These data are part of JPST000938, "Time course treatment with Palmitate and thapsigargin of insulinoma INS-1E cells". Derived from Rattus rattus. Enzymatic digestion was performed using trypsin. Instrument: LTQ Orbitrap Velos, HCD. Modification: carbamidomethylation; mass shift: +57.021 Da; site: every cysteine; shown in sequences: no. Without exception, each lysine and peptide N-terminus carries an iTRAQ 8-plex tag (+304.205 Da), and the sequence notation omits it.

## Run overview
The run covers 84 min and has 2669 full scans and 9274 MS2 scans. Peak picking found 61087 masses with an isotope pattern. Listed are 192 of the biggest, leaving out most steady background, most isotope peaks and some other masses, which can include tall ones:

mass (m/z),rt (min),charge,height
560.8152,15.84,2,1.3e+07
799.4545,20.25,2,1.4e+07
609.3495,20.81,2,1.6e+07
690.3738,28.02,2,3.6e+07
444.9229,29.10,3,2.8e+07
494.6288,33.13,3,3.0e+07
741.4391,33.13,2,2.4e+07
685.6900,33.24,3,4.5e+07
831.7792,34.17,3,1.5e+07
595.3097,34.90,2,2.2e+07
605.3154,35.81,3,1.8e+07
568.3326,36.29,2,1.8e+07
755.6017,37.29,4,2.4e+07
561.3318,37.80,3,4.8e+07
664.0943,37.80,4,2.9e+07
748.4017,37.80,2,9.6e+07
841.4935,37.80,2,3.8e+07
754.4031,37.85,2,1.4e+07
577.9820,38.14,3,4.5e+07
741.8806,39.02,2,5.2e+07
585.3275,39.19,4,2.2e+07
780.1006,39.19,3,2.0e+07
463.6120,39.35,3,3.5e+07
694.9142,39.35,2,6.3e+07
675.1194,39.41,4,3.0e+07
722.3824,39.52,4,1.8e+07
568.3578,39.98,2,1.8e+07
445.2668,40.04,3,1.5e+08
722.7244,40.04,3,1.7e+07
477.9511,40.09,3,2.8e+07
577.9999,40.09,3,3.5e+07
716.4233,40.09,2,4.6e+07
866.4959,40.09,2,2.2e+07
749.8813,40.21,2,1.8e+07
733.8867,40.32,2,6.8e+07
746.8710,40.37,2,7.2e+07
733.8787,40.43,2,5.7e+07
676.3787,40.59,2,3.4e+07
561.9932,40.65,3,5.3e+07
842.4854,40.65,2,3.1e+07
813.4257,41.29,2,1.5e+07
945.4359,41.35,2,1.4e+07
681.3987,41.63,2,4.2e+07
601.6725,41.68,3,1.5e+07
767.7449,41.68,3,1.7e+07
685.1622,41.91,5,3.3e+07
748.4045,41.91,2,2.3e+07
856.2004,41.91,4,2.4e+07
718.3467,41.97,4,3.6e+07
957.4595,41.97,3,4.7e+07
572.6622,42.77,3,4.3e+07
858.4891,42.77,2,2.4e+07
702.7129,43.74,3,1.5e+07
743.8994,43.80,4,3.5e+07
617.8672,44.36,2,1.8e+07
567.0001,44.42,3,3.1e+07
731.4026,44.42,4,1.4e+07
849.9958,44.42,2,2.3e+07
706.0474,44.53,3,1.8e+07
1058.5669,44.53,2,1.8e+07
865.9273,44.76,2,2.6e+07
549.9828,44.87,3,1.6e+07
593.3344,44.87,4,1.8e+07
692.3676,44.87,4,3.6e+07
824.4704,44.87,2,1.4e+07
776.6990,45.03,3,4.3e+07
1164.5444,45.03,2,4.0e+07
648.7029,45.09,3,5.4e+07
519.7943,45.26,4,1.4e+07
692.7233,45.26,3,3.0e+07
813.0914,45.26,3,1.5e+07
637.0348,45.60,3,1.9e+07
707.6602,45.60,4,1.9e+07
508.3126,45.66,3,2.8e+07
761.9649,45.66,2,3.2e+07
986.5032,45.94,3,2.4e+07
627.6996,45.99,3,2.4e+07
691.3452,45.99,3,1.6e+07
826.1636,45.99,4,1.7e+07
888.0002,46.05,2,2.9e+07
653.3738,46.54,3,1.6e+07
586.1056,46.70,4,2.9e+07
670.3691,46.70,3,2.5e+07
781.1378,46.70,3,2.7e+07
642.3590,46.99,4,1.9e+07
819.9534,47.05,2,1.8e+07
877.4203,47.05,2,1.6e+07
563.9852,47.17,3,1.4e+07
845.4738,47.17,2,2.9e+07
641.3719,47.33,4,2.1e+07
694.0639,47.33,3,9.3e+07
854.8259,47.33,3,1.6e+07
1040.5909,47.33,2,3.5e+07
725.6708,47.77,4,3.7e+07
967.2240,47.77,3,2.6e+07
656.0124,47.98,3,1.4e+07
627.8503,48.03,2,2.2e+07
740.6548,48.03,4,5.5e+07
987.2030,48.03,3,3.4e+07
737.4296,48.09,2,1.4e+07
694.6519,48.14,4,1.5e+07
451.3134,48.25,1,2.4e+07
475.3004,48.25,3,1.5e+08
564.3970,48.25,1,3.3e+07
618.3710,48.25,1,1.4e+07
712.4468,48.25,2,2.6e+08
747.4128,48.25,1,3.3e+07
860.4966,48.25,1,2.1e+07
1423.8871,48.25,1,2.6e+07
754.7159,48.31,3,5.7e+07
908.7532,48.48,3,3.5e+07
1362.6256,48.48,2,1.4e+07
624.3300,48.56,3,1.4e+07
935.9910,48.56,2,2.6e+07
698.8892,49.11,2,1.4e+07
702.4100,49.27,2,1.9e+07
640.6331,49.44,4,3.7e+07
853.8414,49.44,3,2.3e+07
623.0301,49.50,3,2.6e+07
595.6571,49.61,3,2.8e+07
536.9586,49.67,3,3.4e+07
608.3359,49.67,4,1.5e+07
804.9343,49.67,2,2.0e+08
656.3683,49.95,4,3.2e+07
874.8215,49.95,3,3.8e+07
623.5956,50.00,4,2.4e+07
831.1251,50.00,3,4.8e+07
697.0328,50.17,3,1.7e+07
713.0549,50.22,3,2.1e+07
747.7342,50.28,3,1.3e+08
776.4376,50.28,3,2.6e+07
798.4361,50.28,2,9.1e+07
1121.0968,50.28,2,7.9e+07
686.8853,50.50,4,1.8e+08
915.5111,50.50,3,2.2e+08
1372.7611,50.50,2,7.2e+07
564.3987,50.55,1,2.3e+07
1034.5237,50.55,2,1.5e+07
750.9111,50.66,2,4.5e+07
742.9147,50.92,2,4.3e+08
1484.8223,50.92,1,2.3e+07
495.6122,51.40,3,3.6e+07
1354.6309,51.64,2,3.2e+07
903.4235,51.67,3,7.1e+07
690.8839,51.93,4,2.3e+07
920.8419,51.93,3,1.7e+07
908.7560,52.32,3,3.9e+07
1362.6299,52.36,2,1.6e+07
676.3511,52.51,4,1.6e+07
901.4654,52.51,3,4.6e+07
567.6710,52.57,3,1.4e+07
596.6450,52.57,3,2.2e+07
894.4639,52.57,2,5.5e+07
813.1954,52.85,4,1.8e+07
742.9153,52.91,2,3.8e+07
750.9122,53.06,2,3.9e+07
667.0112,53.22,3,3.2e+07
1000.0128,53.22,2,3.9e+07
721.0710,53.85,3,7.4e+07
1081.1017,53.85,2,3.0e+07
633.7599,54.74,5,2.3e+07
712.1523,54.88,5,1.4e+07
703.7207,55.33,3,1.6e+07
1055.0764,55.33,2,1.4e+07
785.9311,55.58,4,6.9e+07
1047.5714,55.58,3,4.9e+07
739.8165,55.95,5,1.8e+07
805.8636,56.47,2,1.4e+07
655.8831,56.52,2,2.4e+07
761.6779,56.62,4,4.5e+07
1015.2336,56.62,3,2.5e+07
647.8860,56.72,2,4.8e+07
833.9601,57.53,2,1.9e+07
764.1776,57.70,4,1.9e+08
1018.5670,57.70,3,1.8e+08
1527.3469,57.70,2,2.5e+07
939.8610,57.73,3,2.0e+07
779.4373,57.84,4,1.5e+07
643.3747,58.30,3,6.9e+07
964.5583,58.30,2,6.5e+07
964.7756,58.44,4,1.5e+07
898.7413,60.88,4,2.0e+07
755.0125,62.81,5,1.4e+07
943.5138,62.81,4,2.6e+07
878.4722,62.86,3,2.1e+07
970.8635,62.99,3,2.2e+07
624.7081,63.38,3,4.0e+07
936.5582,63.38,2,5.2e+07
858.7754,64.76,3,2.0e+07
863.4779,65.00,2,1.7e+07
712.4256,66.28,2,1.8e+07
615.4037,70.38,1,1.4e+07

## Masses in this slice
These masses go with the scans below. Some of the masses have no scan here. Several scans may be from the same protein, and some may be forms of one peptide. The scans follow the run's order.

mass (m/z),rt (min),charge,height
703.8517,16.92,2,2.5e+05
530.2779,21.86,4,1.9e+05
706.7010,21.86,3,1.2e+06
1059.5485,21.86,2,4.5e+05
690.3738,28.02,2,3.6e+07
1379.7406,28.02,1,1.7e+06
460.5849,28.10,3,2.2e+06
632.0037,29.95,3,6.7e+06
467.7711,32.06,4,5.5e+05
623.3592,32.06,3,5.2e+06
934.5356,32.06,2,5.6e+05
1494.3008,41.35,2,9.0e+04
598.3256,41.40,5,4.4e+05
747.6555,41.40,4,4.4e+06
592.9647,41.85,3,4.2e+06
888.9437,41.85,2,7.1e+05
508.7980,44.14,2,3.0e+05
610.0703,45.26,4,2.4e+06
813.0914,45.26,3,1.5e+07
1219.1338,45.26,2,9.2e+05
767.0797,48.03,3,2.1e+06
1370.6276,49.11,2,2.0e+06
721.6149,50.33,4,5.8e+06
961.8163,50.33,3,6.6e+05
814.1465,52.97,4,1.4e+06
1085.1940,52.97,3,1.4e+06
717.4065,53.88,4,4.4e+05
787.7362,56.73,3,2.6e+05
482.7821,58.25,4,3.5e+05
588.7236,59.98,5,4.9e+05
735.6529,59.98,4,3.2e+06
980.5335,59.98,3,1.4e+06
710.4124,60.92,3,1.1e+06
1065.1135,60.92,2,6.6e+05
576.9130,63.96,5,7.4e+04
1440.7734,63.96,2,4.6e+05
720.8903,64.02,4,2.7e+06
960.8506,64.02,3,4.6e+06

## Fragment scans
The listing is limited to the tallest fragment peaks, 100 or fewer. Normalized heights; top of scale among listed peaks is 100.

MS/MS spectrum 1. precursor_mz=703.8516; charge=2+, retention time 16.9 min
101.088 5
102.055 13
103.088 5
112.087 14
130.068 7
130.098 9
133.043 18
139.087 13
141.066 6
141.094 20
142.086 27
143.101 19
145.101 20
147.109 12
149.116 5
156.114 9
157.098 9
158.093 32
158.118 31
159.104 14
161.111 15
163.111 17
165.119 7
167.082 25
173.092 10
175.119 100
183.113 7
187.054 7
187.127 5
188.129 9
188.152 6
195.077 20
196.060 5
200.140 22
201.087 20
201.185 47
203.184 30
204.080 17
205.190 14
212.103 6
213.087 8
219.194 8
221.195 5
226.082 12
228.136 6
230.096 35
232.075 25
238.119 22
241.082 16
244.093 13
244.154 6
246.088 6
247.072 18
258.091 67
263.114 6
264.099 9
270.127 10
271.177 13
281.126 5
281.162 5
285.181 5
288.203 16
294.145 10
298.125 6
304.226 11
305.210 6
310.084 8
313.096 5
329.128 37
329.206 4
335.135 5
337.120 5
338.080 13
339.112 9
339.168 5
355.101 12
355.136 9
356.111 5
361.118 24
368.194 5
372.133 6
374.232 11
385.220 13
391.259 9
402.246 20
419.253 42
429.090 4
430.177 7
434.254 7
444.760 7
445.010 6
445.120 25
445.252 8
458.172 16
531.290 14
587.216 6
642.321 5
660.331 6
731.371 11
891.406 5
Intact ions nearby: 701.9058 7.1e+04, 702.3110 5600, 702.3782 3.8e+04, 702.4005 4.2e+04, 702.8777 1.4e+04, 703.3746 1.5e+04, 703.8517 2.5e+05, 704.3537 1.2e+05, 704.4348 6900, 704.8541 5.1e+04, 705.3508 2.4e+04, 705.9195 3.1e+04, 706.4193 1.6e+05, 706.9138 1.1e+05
Peak annotations:
imm. E 102.06
imm. R-NH3 112.09
imm. C(cam) 133.04
y1-NH3 158.09
y1 175.12
y2-NH3 271.18
y2 288.20
tag ion 305.21
internal-PCA 329.13
internal-CAE 361.12
y3-NH3 385.22
a1 391.26
y3 402.25
b1 419.25
internal-PCAE 458.17
y4 531.29
internal-PCAEE 587.22
y5-H2O 642.32
y5 660.33
y6 731.37
y7 891.41
Peptide: NPCAEENLR
Confidence in the match: 99%

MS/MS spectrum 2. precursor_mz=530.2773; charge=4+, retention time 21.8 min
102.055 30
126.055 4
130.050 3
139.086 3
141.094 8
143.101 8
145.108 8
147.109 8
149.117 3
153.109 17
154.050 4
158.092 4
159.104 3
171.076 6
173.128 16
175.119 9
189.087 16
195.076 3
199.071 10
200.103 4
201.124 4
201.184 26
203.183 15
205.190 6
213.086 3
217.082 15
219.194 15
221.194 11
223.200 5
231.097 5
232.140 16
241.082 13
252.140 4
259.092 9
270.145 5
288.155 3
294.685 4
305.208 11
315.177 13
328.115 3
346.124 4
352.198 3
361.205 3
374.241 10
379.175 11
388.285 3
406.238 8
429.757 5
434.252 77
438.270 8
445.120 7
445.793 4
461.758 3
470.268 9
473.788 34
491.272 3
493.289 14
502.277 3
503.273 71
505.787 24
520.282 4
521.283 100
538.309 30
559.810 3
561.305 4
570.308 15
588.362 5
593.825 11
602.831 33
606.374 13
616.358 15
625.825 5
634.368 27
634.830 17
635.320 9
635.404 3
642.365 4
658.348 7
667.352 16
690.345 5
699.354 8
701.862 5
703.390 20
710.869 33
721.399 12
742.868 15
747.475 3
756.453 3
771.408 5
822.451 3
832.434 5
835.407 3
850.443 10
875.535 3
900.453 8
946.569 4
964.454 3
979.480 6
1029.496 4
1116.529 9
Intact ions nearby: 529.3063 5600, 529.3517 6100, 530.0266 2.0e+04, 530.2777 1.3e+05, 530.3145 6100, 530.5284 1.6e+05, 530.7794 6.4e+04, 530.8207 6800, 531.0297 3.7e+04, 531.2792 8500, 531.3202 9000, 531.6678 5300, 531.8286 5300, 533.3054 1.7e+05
Peak annotations:
imm. E 102.06
y1-NH3 158.09
internal-SL-CO 173.13
y1 175.12
internal-SE-CO 189.09
internal-SE-H2O 199.07
internal-AQ 200.10
internal-SL 201.12
internal-SE 217.08
internal-EE-CO 231.10
y2 232.14
internal-EE-H2O 241.08
internal-EE 259.09
internal-SLS-H2O 270.15
internal-SLS 288.16
tag ion 305.21
y3-CH4SO 315.18
internal-SEE-H2O 328.12
internal-SEE 346.12
y4-CH4SO²⁺ 374.24
y3 379.18
y4²⁺ 406.24
b1 434.25
y5-CH4SO²⁺ 438.27
y5-NH3²⁺ 461.76
y5²⁺ 470.27
y6-CH4SO²⁺ 473.79
a2 493.29
b2-H2O 503.27
y6²⁺ 505.79
b2 521.28
y7-CH4SO²⁺ 538.31
y7-H2O²⁺ 561.31
y7²⁺ 570.31
y8-CH4SO²⁺ 602.83
a3 606.37
b3-H2O 616.36
y8-H2O²⁺ 625.83
b3 634.37
y8²⁺ 634.83
y8²⁺ iso1 635.32
y9-CH4SO²⁺ 667.35
y9-H2O²⁺ 690.35
y9²⁺ 699.35
b4-H2O 703.39
y10-CH4SO²⁺ 710.87
b4 721.40
y10²⁺ 742.87
y4-CH4SO 747.48
a5 822.45
b5-H2O 832.43
b5 850.44
y5-CH4SO 875.54
y6-CH4SO 946.57
b6 979.48
Peptide: ESLSEEEAQKM(+15.99)GR
Confidence in the match: 99%

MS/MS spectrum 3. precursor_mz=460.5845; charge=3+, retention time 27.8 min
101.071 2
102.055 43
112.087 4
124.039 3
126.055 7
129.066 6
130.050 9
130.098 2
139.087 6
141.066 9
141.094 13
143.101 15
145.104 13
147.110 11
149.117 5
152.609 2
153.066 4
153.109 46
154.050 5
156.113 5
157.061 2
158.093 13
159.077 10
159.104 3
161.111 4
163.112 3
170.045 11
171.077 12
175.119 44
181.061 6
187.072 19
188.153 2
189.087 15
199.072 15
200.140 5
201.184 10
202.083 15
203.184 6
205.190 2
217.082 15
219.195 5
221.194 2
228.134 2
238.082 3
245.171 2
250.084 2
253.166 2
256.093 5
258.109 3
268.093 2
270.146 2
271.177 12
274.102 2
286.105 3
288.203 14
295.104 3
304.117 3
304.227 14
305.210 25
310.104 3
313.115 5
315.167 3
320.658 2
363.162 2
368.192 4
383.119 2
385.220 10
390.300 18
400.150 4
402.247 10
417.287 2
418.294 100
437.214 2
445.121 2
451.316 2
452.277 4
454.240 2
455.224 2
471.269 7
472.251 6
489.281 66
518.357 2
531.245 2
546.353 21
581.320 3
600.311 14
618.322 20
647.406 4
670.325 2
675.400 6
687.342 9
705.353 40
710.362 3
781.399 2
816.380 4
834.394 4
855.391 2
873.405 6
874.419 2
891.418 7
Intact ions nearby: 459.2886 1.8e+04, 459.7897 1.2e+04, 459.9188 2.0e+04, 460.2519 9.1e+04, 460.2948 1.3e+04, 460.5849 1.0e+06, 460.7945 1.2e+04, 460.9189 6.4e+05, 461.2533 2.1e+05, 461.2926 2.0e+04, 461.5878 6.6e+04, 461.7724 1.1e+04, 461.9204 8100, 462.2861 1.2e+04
Peak annotations:
internal-AG-CO 101.07
imm. E 102.06
imm. R-NH3 112.09
internal-AG 129.07
y1-NH3 158.09
internal-GE-CO 159.08
y1 175.12
internal-GE 187.07
internal-ES-CO 189.09
internal-ES-H2O 199.07
internal-NL-CO 200.14
internal-SN 202.08
internal-ES 217.08
internal-NL 228.13
internal-GES-H2O 256.09
internal-AGE 258.11
y2-NH3 271.18
internal-GES 274.10
internal-SES-H2O 286.11
y2 288.20
internal-SES 304.12
tag ion 305.21
internal-SNL 315.17
y3-NH3 385.22
a1 390.30
y3 402.25
b1 418.29
y4-H2O 471.27
y4-NH3 472.25
y4 489.28
a3 518.36
b3 546.35
y5-H2O 600.31
y5 618.32
a4 647.41
b4 675.40
y6-H2O 687.34
y6 705.35
y7-H2O 816.38
y7 834.39
y8-H2O 873.41
y8-H2O iso1 874.42
y8 891.42
Peptide: LAGESESNLR
Confidence in the match: 99%

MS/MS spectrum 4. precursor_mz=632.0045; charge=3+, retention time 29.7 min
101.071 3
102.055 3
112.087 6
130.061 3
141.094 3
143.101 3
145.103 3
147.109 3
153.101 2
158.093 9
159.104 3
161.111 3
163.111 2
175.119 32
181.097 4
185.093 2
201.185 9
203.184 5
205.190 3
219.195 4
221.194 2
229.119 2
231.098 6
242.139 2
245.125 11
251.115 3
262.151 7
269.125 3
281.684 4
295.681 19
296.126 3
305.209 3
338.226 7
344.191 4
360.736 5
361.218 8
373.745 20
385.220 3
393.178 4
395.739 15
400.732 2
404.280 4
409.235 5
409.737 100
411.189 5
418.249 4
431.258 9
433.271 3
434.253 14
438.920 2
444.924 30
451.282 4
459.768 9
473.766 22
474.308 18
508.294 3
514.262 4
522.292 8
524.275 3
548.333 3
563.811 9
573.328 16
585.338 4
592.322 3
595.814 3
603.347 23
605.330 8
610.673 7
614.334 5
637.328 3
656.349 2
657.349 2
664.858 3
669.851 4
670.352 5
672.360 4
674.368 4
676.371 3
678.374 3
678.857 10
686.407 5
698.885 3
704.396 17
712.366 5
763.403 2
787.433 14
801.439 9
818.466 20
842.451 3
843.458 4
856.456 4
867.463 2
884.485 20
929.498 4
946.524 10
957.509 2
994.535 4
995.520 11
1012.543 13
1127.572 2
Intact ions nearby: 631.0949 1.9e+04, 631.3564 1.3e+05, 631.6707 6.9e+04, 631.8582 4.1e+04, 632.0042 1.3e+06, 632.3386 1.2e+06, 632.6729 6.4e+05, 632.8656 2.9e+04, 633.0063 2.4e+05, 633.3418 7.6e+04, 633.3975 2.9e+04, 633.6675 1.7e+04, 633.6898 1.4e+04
Peak annotations:
imm. Q 101.07
imm. E 102.06
imm. R-NH3 112.09
y1-NH3 158.09
y1 175.12
internal-LD 229.12
internal-TE 231.10
y2-NH3 245.13
y2 262.15
b2²⁺ 295.68
tag ion 305.21
y3-NH3 344.19
y3 361.22
internal-RLD 385.22
b4-H2O²⁺ 400.73
b4²⁺ 409.74
b1 434.25
b5²⁺ 473.77
y4 474.31
b6²⁺ 522.29
b2-NH3 573.33
y5-H2O 585.34
b7²⁺ 595.81
y5 603.35
parent-CH4SO³⁺ 610.67
b8-H2O²⁺ 637.33
b3-NH3 686.41
y6 704.40
y7-CH4SO 787.43
b4-NH3 801.44
b4 818.47
y8-CH4SO 884.49
b5-NH3 929.50
b5 946.52
y9-CH4SO 1012.54
y10-CH4SO 1127.57
Peptide: ERLDQPM(+15.99)TEIVSR
Confidence in the match: 99%

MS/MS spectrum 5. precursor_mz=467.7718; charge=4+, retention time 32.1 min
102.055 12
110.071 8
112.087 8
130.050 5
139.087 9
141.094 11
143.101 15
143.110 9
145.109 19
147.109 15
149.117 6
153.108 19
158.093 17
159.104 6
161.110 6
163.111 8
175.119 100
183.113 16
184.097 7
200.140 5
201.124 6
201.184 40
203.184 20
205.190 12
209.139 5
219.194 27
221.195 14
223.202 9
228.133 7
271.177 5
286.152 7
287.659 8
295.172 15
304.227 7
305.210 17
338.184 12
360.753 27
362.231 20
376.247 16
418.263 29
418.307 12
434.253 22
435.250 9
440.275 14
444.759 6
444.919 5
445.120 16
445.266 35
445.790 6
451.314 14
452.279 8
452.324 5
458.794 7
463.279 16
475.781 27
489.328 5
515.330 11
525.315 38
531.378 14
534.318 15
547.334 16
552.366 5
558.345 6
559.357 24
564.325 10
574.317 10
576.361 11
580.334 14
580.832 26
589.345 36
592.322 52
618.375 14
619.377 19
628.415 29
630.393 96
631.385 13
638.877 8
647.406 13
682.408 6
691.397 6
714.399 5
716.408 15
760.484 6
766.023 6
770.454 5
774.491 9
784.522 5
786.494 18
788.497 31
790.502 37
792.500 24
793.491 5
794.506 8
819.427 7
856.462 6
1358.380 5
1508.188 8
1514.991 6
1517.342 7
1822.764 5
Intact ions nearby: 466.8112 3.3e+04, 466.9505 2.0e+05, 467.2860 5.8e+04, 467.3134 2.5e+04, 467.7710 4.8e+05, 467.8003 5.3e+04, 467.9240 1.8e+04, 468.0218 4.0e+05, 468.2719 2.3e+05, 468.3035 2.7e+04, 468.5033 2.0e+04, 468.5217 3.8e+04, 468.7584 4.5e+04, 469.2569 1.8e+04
Peak annotations:
imm. E 102.06
imm. R-NH3 112.09
y1-NH3 158.09
y1 175.12
tag ion 305.21
y3²⁺ 360.75
b1 362.23
y4²⁺ 418.26
b2-H2O 445.27
b2 463.28
y5²⁺ 475.78
y6²⁺ 525.32
a3 564.33
b3-H2O 574.32
y7-H2O²⁺ 580.33
y7-NH3²⁺ 580.83
y7²⁺ 589.35
b3 592.32
y8²⁺ 638.88
b4 691.40
Peptide: GTEVQVDDIKR
Confidence in the match: 99%

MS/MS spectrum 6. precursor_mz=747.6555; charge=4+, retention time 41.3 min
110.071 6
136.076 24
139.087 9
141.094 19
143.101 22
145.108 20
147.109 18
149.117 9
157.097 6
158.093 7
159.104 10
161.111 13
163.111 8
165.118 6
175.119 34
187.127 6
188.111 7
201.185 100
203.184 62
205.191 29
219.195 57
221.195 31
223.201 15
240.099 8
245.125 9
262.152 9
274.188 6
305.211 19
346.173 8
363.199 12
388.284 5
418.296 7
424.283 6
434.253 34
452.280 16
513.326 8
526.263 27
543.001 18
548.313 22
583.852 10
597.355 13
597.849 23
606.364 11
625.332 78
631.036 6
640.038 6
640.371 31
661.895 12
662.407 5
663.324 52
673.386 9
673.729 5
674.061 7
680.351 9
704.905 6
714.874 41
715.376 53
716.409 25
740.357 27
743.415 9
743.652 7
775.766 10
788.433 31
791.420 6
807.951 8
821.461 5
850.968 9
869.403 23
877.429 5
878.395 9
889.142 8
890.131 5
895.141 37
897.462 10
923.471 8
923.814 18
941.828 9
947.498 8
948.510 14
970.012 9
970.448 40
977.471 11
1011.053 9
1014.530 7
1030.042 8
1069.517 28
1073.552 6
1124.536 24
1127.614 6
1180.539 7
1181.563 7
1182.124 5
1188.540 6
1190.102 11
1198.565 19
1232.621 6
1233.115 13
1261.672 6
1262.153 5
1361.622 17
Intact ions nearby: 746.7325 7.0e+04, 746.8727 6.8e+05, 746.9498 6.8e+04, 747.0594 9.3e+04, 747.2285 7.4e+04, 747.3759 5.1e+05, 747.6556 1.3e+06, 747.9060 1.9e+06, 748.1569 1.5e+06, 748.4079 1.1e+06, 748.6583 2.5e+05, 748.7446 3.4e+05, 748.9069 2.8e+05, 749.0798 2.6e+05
Peak annotations:
imm. Y 136.08
y1-NH3 158.09
y1 175.12
y2-NH3 245.13
y2 262.15
tag ion 305.21
y3-NH3 346.17
y3 363.20
b1 434.25
y4 526.26
b6³⁺ 543.00
b7³⁺ 597.36
b5²⁺ 597.85
y5 625.33
b8³⁺ 640.37
b3 663.32
b9³⁺ 673.39
b9³⁺ iso1 673.73
b9³⁺ iso2 674.06
y6 740.36
parent-NH3⁴⁺ 743.42
y14³⁺ 775.77
b12³⁺ 788.43
b13³⁺ 821.46
y7 869.40
y12²⁺ 897.46
y8 970.45
y9 1069.52
y10-H2O 1180.54
y10 1198.57
y11 1361.62
Peptide: ENDKVKYEVTEDVYTSR
Confidence in the match: 99%

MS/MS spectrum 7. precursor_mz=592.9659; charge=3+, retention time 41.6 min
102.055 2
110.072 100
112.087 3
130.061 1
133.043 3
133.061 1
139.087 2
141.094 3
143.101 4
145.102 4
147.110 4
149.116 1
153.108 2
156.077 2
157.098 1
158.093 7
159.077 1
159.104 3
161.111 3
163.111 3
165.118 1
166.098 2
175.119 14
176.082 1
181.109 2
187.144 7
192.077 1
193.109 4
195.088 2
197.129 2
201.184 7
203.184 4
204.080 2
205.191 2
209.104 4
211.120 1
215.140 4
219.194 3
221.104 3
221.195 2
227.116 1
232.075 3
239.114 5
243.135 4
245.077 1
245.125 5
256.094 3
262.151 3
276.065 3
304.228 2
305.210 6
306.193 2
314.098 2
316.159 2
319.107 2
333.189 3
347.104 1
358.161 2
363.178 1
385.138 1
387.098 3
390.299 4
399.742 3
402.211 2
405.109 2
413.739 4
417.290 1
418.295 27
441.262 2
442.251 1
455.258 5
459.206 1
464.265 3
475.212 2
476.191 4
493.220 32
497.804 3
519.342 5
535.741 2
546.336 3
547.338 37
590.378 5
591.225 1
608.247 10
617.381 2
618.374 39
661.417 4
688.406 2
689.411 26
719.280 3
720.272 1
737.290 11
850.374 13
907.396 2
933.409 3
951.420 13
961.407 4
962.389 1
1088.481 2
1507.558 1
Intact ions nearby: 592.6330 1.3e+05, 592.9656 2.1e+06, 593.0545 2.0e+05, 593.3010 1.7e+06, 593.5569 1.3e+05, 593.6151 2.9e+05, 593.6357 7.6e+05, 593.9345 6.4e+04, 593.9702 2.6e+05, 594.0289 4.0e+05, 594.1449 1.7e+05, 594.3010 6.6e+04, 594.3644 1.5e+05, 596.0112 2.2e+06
Peak annotations:
imm. E 102.06
imm. H 110.07
imm. R-NH3 112.09
imm. C(cam) 133.04
y1-NH3 158.09
internal-AS 159.08
y1 175.12
internal-AH-CO 181.11
internal-TL-CO 187.14
internal-TL-H2O 197.13
internal-CA-CO 204.08
internal-AH 209.10
internal-HT-CO 211.12
internal-TL 215.14
internal-HT-H2O 221.10
internal-CA 232.08
internal-HT 239.11
internal-LE 243.14
internal-ED 245.08
y2-NH3 245.13
y2 262.15
internal-DC 276.07
tag ion 305.21
y3-NH3 316.16
internal-CAS 319.11
y3 333.19
internal-DCA 347.10
internal-LED 358.16
internal-EDC-H2O 387.10
a1 390.30
internal-EDC 405.11
b5²⁺ 413.74
b1 418.30
b6-H2O²⁺ 455.26
internal-TLED 459.21
b6²⁺ 464.27
y4-H2O 475.21
y4-NH3 476.19
y4 493.22
a2 519.34
y9-H2O²⁺ 535.74
b2 547.34
a3 590.38
y5-NH3 591.23
y5 608.25
b3 618.37
a4 661.42
b4 689.41
y6-H2O 719.28
y6-H2O iso1 720.27
y6 737.29
y7 850.37
y8-H2O 933.41
y8 951.42
y9 1088.48
Peptide: LEAAHTLEDCASR
Confidence in the match: 99%

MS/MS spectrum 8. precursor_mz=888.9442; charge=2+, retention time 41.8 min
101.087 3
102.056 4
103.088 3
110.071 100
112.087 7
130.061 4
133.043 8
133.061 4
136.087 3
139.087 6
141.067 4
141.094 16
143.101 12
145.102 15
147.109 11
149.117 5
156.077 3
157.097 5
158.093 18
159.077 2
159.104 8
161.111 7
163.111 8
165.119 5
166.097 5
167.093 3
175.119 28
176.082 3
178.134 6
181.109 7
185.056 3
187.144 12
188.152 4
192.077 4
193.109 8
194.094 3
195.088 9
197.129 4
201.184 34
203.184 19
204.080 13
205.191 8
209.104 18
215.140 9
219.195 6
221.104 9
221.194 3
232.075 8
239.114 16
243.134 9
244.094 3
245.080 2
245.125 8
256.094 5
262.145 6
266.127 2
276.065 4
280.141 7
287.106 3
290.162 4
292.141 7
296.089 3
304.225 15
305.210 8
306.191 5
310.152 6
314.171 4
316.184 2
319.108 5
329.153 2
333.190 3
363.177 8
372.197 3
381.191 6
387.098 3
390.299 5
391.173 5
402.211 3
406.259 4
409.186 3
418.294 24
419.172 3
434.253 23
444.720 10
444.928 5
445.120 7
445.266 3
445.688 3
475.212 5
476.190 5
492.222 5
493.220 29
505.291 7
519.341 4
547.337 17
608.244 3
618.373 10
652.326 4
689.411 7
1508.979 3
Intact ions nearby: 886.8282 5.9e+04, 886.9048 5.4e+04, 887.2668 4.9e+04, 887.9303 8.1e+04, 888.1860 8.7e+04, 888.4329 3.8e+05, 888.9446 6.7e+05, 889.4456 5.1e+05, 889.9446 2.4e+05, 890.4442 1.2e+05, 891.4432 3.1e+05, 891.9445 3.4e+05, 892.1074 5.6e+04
The same neutral mass as scan 7, at another charge and at about the same time. Shared peaks include scan 7's b2, b3, b4, y1, y2, y3, y4 and y5.
Peak annotations:
imm. E 102.06
imm. H 110.07
imm. R-NH3 112.09
imm. C(cam) 133.04
y1-NH3 158.09
y1 175.12
y2-NH3 245.13
y2 262.15
internal-AAH 280.14
internal-AHT-H2O 292.14
tag ion 305.21
internal-AHT 310.15
internal-CAS 319.11
y3 333.19
internal-AAHT 381.19
a1 390.30
internal-EAAH 409.19
b1 418.29
y4-H2O 475.21
y4-NH3 476.19
y4 493.22
a2 519.34
b2 547.34
y5 608.24
b3 618.37
b4 689.41
Peptide: LEAAHTLEDCASR
Confidence in the match: 99%

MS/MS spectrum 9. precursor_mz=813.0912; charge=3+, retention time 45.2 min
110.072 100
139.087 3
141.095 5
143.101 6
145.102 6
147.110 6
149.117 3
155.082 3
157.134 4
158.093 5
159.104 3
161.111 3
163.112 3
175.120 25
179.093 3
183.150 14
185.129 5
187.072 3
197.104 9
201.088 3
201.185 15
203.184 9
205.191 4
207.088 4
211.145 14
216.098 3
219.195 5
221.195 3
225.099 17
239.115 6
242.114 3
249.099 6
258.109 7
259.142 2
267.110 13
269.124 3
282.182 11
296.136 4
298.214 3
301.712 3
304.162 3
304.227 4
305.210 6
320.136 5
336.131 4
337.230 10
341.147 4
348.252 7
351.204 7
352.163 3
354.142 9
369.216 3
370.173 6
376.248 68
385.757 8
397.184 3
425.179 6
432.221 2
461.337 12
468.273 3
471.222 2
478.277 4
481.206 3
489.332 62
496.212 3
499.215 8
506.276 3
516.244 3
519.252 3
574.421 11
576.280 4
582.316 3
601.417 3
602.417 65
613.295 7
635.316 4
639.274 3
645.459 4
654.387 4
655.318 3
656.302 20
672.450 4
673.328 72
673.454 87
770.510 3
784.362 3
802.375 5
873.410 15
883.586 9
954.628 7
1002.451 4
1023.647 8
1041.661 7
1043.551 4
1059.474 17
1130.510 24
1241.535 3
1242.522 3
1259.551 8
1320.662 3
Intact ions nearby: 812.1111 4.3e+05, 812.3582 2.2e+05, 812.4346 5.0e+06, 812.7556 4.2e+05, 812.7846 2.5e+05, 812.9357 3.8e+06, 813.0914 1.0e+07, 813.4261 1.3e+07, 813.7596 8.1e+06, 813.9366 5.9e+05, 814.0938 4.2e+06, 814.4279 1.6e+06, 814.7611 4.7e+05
Peak annotations:
imm. H 110.07
internal-PG 155.08
internal-LA-CO 157.13
y1-NH3 158.09
y1 175.12
internal-PL-CO 183.15
internal-LA 185.13
internal-GE 187.07
internal-SH-CO 197.10
internal-EA 201.09
internal-SH-H2O 207.09
internal-PL 211.15
internal-SQ 216.10
internal-SH 225.10
internal-HE-CO 239.12
internal-PGS 242.11
internal-HE-H2O 249.10
internal-QE 258.11
internal-HE 267.11
internal-LAP 282.18
internal-ASH 296.14
internal-LLA 298.21
y2 304.16
tag ion 305.21
internal-SHE-H2O 336.13
a1 348.25
internal-SHE 354.14
internal-PLAS 369.22
internal-PGSQ 370.17
b1 376.25
internal-ASHE 425.18
y3 432.22
a2 461.34
b2 489.33
internal-PGSQE 499.22
internal-PLASH 506.28
y4 519.25
a3 574.42
y5 576.28
b3 602.42
internal-PLASHE 635.32
a4 645.46
b10²⁺ 654.39
y6-H2O 655.32
y6-NH3 656.30
y6 673.33
b4 673.45
b5 770.51
y7-H2O 784.36
y7 802.38
y8 873.41
b6 883.59
b7 954.63
y9 1002.45
b8-H2O 1023.65
b8 1041.66
y10 1059.47
y11 1130.51
y12-H2O 1241.54
y12-NH3 1242.52
y12 1259.55
Peptide: ALLAPLASHEAGEAEPGSQER
Confidence in the match: 99%

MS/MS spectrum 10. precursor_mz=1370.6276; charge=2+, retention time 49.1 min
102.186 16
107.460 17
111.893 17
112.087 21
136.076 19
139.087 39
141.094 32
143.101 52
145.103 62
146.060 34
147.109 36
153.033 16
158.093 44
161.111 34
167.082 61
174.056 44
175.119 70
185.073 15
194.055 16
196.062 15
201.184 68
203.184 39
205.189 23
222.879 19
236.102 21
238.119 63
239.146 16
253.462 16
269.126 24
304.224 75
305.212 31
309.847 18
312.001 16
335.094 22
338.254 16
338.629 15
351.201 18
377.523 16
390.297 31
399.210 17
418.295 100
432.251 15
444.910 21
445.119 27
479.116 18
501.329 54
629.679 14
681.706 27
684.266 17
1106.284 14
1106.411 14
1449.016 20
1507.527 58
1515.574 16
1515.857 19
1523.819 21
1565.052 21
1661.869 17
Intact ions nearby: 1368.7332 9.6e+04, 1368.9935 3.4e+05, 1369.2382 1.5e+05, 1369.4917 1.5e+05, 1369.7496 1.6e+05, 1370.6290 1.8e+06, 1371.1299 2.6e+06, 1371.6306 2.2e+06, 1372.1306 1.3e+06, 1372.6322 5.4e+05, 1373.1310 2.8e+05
Peak annotations: no ion series assigned
Peptide: no reliable match

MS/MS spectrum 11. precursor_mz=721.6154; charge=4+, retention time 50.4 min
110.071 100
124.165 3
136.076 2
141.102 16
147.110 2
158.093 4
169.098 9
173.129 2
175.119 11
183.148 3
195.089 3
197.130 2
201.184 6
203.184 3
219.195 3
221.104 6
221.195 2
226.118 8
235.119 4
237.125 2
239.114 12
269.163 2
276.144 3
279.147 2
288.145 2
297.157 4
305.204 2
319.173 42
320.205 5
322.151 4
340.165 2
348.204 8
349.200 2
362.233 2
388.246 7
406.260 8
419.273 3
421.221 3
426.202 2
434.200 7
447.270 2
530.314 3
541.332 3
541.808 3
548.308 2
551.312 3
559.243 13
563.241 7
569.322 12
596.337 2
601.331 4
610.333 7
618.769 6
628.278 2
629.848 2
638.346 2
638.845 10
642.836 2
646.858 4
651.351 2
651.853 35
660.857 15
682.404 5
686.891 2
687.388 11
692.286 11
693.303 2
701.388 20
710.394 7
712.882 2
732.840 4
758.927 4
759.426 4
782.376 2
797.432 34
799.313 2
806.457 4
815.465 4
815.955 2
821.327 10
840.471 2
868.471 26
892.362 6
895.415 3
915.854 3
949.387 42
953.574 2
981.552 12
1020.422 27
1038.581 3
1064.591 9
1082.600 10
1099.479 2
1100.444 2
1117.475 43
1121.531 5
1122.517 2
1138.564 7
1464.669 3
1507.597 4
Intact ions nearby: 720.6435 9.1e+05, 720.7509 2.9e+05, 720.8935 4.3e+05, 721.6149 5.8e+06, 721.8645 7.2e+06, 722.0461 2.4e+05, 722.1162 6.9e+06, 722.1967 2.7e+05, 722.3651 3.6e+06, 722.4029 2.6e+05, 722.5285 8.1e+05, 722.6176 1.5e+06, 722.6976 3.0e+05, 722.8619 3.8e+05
Peak annotations:
imm. H 110.07
imm. Y 136.08
internal-PA-CO 141.10
y1-NH3 158.09
internal-PA 169.10
y1 175.12
internal-VP 197.13
internal-TH-H2O 221.10
internal-PAG 226.12
internal-HP 235.12
internal-TH 239.11
internal-PAGA 297.16
y3 319.17
internal-THT-H2O 322.15
internal-THT 340.17
internal-PLH 348.20
b1 406.26
internal-PAGAE 426.20
y4 434.20
internal-VPLH 447.27
a2 541.33
b2-H2O 551.31
y11²⁺ 559.24
y5 563.24
b2 569.32
b8-H2O²⁺ 601.33
b8²⁺ 610.33
y12-H2O²⁺ 618.77
b9-H2O²⁺ 651.85
b9²⁺ 660.86
b3 682.40
y6 692.29
b10-H2O²⁺ 701.39
b10²⁺ 710.39
y14²⁺ 732.84
b11²⁺ 758.93
b11²⁺ iso1 759.43
y15²⁺ 782.38
b4 797.43
b12-H2O²⁺ 806.46
b12²⁺ 815.47
b12²⁺ iso1 815.96
y7 821.33
a5 840.47
b5 868.47
y8 892.36
y9 949.39
a6 953.57
b6 981.55
y10 1020.42
b7-H2O 1064.59
b7 1082.60
y11-NH3 1100.44
y11 1117.48
y14 1464.67
Peptide: TYLDALTHTVPLHPAGAEEEDGSR
Confidence in the match: 99%

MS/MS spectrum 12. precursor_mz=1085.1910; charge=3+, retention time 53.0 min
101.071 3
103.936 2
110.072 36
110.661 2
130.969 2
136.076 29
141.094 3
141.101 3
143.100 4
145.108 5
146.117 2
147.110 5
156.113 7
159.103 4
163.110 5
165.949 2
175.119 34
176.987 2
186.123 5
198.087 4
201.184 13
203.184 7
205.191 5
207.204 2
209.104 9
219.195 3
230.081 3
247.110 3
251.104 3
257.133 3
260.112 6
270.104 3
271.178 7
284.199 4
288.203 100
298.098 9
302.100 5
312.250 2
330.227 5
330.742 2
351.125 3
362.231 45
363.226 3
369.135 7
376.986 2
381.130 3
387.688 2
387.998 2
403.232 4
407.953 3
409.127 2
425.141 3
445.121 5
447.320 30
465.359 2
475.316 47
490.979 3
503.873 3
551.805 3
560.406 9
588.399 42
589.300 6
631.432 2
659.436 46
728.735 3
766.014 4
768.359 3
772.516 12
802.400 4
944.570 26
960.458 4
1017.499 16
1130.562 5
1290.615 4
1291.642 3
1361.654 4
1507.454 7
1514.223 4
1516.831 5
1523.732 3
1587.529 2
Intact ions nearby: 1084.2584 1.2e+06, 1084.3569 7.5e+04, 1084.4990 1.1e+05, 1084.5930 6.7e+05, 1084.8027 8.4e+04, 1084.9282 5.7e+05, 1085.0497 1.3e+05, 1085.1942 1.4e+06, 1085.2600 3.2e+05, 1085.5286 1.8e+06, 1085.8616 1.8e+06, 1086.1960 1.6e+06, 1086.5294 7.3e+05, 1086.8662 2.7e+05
Peak annotations:
imm. Q 101.07
imm. H 110.07
imm. Y 136.08
y1 175.12
internal-HA 209.10
internal-CH-CO 270.10
y2-NH3 271.18
y2 288.20
internal-CH 298.10
internal-GED 302.10
b1 362.23
internal-CHA 369.14
y3 403.23
internal-YM(+15.99)N 425.14
a2 447.32
b2 475.32
a3 560.41
b3 588.40
y5 589.30
b4 659.44
b5 772.52
y7 802.40
b7 944.57
y9 960.46
y10 1017.50
y11 1130.56
y12 1290.62
y13 1361.65
Peptide: GLLALGDYM(+15.99)NVQCHACIGGTNVGEDIR
Confidence in the match: 99%

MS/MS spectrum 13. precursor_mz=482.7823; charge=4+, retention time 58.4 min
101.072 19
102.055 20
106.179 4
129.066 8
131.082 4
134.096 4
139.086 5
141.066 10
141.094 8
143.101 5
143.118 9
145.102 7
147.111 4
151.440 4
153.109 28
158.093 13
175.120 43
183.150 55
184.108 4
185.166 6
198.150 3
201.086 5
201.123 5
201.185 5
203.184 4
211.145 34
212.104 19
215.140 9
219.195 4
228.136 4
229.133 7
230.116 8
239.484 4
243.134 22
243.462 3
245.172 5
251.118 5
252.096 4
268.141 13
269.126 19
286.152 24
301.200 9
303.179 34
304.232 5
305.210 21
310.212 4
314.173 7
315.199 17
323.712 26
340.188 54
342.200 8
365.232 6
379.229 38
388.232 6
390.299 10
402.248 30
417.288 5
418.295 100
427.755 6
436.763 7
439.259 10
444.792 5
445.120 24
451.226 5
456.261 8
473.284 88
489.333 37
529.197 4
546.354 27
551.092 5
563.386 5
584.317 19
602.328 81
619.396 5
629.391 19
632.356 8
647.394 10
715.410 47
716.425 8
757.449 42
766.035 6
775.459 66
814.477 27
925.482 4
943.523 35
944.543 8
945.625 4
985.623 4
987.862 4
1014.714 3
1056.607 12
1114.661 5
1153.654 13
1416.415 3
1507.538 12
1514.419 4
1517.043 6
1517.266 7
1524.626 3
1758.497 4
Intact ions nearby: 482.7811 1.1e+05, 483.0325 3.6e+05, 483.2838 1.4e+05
Peak annotations:
imm. Q 101.07
imm. E 102.06
internal-AG 129.07
y1-NH3 158.09
y1 175.12
internal-PL-CO 183.15
internal-EA 201.09
internal-PL 211.15
internal-TQ-H2O 212.10
internal-LE-CO 215.14
internal-VQ 228.14
internal-TQ 230.12
internal-LE 243.13
y2-NH3 286.15
y2 303.18
tag ion 305.21
internal-LEA 314.17
internal-PLE 340.19
internal-LEV 342.20
a1 390.30
y3 402.25
b1 418.30
internal-PLEV 439.26
y4-NH3 456.26
y4 473.28
b2 489.33
b3 546.35
y5-H2O 584.32
y5 602.33
b4-H2O 629.39
y11-H2O²⁺ 632.36
b4 647.39
y6 715.41
y6 iso1 716.43
b5-H2O 757.45
b5 775.46
y7 814.48
y8 943.52
y9 1056.61
b8 1114.66
y10 1153.65
Peptide: LAGTQPLEVLEAVQR
Confidence in the match: 99%

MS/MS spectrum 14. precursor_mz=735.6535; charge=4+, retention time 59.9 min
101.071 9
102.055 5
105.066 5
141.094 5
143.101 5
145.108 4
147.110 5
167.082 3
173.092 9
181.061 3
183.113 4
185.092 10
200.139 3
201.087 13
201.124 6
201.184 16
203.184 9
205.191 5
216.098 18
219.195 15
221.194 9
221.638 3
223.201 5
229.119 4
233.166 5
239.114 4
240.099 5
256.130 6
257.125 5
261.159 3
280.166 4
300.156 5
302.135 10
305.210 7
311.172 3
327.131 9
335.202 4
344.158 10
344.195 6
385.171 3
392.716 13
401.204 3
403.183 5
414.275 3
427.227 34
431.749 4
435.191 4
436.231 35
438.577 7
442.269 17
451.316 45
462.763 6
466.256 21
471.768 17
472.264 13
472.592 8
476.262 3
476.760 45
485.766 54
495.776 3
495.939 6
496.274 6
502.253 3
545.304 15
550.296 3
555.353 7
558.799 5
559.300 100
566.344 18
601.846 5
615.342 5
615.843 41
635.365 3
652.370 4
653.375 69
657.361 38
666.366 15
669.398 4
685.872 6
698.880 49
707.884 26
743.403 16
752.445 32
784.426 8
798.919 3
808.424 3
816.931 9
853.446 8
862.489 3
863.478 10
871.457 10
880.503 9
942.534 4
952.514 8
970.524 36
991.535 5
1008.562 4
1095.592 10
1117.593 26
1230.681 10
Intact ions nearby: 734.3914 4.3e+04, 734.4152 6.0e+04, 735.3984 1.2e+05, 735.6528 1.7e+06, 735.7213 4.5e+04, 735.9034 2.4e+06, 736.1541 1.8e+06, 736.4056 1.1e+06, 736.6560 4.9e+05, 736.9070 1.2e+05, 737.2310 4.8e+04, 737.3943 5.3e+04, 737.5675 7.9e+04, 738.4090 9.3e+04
Peak annotations:
imm. Q 101.07
imm. E 102.06
internal-TA 173.09
internal-IS-H2O 183.11
internal-AE 201.09
internal-IS 201.12
internal-SQ 216.10
b1²⁺ 221.64
internal-EV 229.12
internal-FL-CO 233.17
internal-QQ 257.13
internal-FL 261.16
internal-AEV 300.16
internal-DSV 302.14
tag ion 305.21
b3²⁺ 335.20
internal-SQQ 344.16
b4²⁺ 392.72
internal-TAEV 401.20
internal-TTAE 403.18
a1 414.28
b5-H2O²⁺ 427.23
y5-H2O²⁺ 431.75
b5²⁺ 436.23
b1 442.27
y1 451.32
b6-H2O²⁺ 476.76
b6²⁺ 485.77
y6-H2O²⁺ 495.78
y6-NH3²⁺ 496.27
b7-H2O²⁺ 550.30
b2 555.35
b7²⁺ 559.30
y2 566.34
b8²⁺ 615.84
y3-H2O 635.37
b3-NH3 652.37
y3 653.38
b9-H2O²⁺ 657.36
b9²⁺ 666.37
b3 669.40
b10-H2O²⁺ 707.88
b11-H2O²⁺ 743.40
y4 752.45
b4 784.43
b12-NH3²⁺ 808.42
b12²⁺ 816.93
b5-H2O 853.45
y5-H2O 862.49
y5-NH3 863.48
b5 871.46
y5 880.50
a6 942.53
b6-H2O 952.51
b6 970.52
y6-NH3 991.54
y6 1008.56
y7 1095.59
b7 1117.59
b8 1230.68
Peptide: HINDSVFLTTAEVISQQVSDK
Confidence in the match: 99%

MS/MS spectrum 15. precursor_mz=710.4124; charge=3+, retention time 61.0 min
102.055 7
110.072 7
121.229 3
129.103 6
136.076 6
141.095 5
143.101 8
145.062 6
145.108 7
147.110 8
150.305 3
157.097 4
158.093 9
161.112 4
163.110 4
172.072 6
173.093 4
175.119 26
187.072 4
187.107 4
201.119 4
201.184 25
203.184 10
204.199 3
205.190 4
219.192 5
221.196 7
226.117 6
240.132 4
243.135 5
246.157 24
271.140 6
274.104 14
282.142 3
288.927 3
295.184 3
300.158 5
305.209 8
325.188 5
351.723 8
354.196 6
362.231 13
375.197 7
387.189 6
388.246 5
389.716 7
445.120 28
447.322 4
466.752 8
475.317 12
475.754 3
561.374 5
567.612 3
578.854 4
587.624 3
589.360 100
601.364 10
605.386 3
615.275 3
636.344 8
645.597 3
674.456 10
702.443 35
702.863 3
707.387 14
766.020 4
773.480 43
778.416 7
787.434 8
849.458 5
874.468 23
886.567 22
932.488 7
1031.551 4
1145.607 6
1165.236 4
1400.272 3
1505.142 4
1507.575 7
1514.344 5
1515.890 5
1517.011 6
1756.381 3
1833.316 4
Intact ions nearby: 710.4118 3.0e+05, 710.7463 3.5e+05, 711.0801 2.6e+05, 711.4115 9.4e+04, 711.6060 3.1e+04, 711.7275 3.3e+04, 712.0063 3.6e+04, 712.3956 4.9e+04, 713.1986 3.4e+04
Peak annotations:
imm. E 102.06
internal-GV-CO 129.10
internal-SG 145.06
internal-GV 157.10
y1-NH3 158.09
internal-NG 172.07
y1 175.12
internal-GE 187.07
internal-VS 187.11
internal-EL 243.14
y2 246.16
internal-VNG 271.14
internal-SGE 274.10
internal-GEL-H2O 282.14
internal-GEL 300.16
tag ion 305.21
b1 362.23
y3 375.20
internal-SGEL 387.19
a2 447.32
b2 475.32
a3 561.37
b3 589.36
y5 601.36
a4 674.46
b4 702.44
b5 773.48
y7 787.43
y8 874.47
b6 886.57
Peptide: GLNIALVNGVSGELLEAR
Confidence in the match: 99%

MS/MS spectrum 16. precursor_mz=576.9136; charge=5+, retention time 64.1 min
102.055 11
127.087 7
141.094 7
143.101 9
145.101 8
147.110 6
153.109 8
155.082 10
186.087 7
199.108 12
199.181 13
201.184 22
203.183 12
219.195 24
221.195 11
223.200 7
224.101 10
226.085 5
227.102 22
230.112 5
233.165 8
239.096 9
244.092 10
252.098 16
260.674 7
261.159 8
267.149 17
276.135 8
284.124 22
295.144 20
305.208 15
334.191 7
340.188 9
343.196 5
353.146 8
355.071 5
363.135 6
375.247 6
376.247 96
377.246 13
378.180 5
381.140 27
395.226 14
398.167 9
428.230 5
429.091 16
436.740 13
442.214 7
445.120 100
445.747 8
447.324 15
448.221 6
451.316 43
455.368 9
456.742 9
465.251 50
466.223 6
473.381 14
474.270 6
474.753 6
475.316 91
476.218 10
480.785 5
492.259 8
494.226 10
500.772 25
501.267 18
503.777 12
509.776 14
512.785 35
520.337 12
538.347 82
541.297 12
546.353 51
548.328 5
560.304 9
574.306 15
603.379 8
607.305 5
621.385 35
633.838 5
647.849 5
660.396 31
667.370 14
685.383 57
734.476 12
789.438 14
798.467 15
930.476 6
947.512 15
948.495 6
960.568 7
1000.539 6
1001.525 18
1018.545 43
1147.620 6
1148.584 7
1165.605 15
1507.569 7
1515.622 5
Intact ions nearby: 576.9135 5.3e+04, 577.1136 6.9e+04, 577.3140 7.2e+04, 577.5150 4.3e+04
Peak annotations:
imm. E 102.06
internal-GP-CO 127.09
internal-GP 155.08
internal-AN 186.09
internal-PE-CO 199.11
internal-NE-H2O 226.09
internal-PE 227.10
internal-TGA 230.11
internal-FL-CO 233.17
internal-NE 244.09
y2-H2O²⁺ 260.67
internal-FL 261.16
internal-FF-CO 267.15
internal-GAF 276.14
internal-GPE 284.12
internal-FF 295.14
tag ion 305.21
y3-H2O²⁺ 334.19
internal-PEI 340.19
y3²⁺ 343.20
b1 376.25
b1 iso1 377.25
internal-NGPE 398.17
internal-FFF 442.21
a2 447.32
y1 451.32
b2 475.32
y6-CH4SO²⁺ 480.79
y6-H2O²⁺ 503.78
y6²⁺ 512.79
y2-H2O 520.34
y2 538.35
y7²⁺ 541.30
b3 546.35
y3-CH4SO 621.39
b4 660.40
y3-H2O 667.37
y3 685.38
y4-CH4SO 734.48
b5 789.44
y4 798.47
b7-NH3 930.48
b7 947.51
y6-CH4SO 960.57
b8-H2O 1000.54
b8-NH3 1001.53
b8 1018.55
b9-NH3 1148.58
b9 1165.61
Peptide: AVANETGAFFFLINGPEIM(+15.99)SK
Confidence in the match: 99%

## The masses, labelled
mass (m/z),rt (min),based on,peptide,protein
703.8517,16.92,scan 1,NPCAEENLR,Fbxo6
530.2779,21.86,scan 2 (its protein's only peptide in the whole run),ESLSEEEAQKM(+15.99)GR,Srrt (rests on one peptide)
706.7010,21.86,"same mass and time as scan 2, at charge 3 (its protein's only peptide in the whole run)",ESLSEEEAQKM(+15.99)GR,Srrt (rests on one peptide)
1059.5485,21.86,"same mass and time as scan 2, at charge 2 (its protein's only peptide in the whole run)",ESLSEEEAQKM(+15.99)GR,Srrt (rests on one peptide)
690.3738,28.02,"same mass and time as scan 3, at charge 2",LAGESESNLR,Vcp
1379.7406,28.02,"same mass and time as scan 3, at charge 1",LAGESESNLR,Vcp
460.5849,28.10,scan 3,LAGESESNLR,Vcp
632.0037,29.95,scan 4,ERLDQPM(+15.99)TEIVSR,Uba1
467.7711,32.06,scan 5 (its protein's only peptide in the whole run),GTEVQVDDIKR,Ruvbl2 (rests on one peptide)
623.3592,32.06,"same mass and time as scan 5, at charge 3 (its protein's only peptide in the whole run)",GTEVQVDDIKR,Ruvbl2 (rests on one peptide)
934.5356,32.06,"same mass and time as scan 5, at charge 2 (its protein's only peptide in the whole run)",GTEVQVDDIKR,Ruvbl2 (rests on one peptide)
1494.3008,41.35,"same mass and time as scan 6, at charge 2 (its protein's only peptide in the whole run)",ENDKVKYEVTEDVYTSR,Appl1 (rests on one peptide)
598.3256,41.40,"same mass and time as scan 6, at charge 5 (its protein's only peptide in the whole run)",ENDKVKYEVTEDVYTSR,Appl1 (rests on one peptide)
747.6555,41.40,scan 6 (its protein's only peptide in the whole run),ENDKVKYEVTEDVYTSR,Appl1 (rests on one peptide)
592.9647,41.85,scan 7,LEAAHTLEDCASR,Klc2
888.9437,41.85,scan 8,LEAAHTLEDCASR,Klc2
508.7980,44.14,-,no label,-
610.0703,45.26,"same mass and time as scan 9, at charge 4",ALLAPLASHEAGEAEPGSQER,Klc2
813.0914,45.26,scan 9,ALLAPLASHEAGEAEPGSQER,Klc2
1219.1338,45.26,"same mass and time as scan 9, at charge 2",ALLAPLASHEAGEAEPGSQER,Klc2
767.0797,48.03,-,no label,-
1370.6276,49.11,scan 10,no label,-
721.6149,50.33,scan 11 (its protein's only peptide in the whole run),TYLDALTHTVPLHPAGAEEEDGSR,Anks1a (rests on one peptide)
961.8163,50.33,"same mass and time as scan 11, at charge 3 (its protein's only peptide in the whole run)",TYLDALTHTVPLHPAGAEEEDGSR,Anks1a (rests on one peptide)
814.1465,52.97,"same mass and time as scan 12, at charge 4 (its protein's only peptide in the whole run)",GLLALGDYM(+15.99)NVQCHACIGGTNVGEDIR,Eif4a3 (rests on one peptide)
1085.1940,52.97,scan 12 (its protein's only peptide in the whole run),GLLALGDYM(+15.99)NVQCHACIGGTNVGEDIR,Eif4a3 (rests on one peptide)
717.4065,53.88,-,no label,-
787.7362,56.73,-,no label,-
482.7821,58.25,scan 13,LAGTQPLEVLEAVQR,Uba1
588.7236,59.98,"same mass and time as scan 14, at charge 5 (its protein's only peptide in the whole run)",HINDSVFLTTAEVISQQVSDK,Me1 (rests on one peptide)
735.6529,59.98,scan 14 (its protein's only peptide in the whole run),HINDSVFLTTAEVISQQVSDK,Me1 (rests on one peptide)
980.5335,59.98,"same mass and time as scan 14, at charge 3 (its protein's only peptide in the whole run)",HINDSVFLTTAEVISQQVSDK,Me1 (rests on one peptide)
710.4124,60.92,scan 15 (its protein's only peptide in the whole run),GLNIALVNGVSGELLEAR,Fam3a (rests on one peptide)
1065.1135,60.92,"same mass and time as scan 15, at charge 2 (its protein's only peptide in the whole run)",GLNIALVNGVSGELLEAR,Fam3a (rests on one peptide)
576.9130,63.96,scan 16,AVANETGAFFFLINGPEIM(+15.99)SK,Vcp
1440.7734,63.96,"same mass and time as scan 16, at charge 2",AVANETGAFFFLINGPEIM(+15.99)SK,Vcp
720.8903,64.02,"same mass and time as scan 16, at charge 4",AVANETGAFFFLINGPEIM(+15.99)SK,Vcp
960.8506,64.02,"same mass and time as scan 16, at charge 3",AVANETGAFFFLINGPEIM(+15.99)SK,Vcp

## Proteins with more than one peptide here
- Scans 3 and 16: 2 peptides of Transitional endoplasmic reticulum ATPase (Vcp, P46462, Rattus norvegicus). These scans cover residues 257-287 of its 806 residues.
- Scans 4 and 13: 2 peptides of Ubiquitin-like modifier-activating enzyme 1 (Uba1, Q5U300, Rattus norvegicus). These scans cover residues 679-693 and 1009-1021 of its 1058 residues.
- Scans 7, 8 and 9: 2 peptides of Kinesin light chain (Klc2, A0A8I5Y868, Rattus norvegicus). These scans cover residues 107-127 and 535-547 of its 692 residues.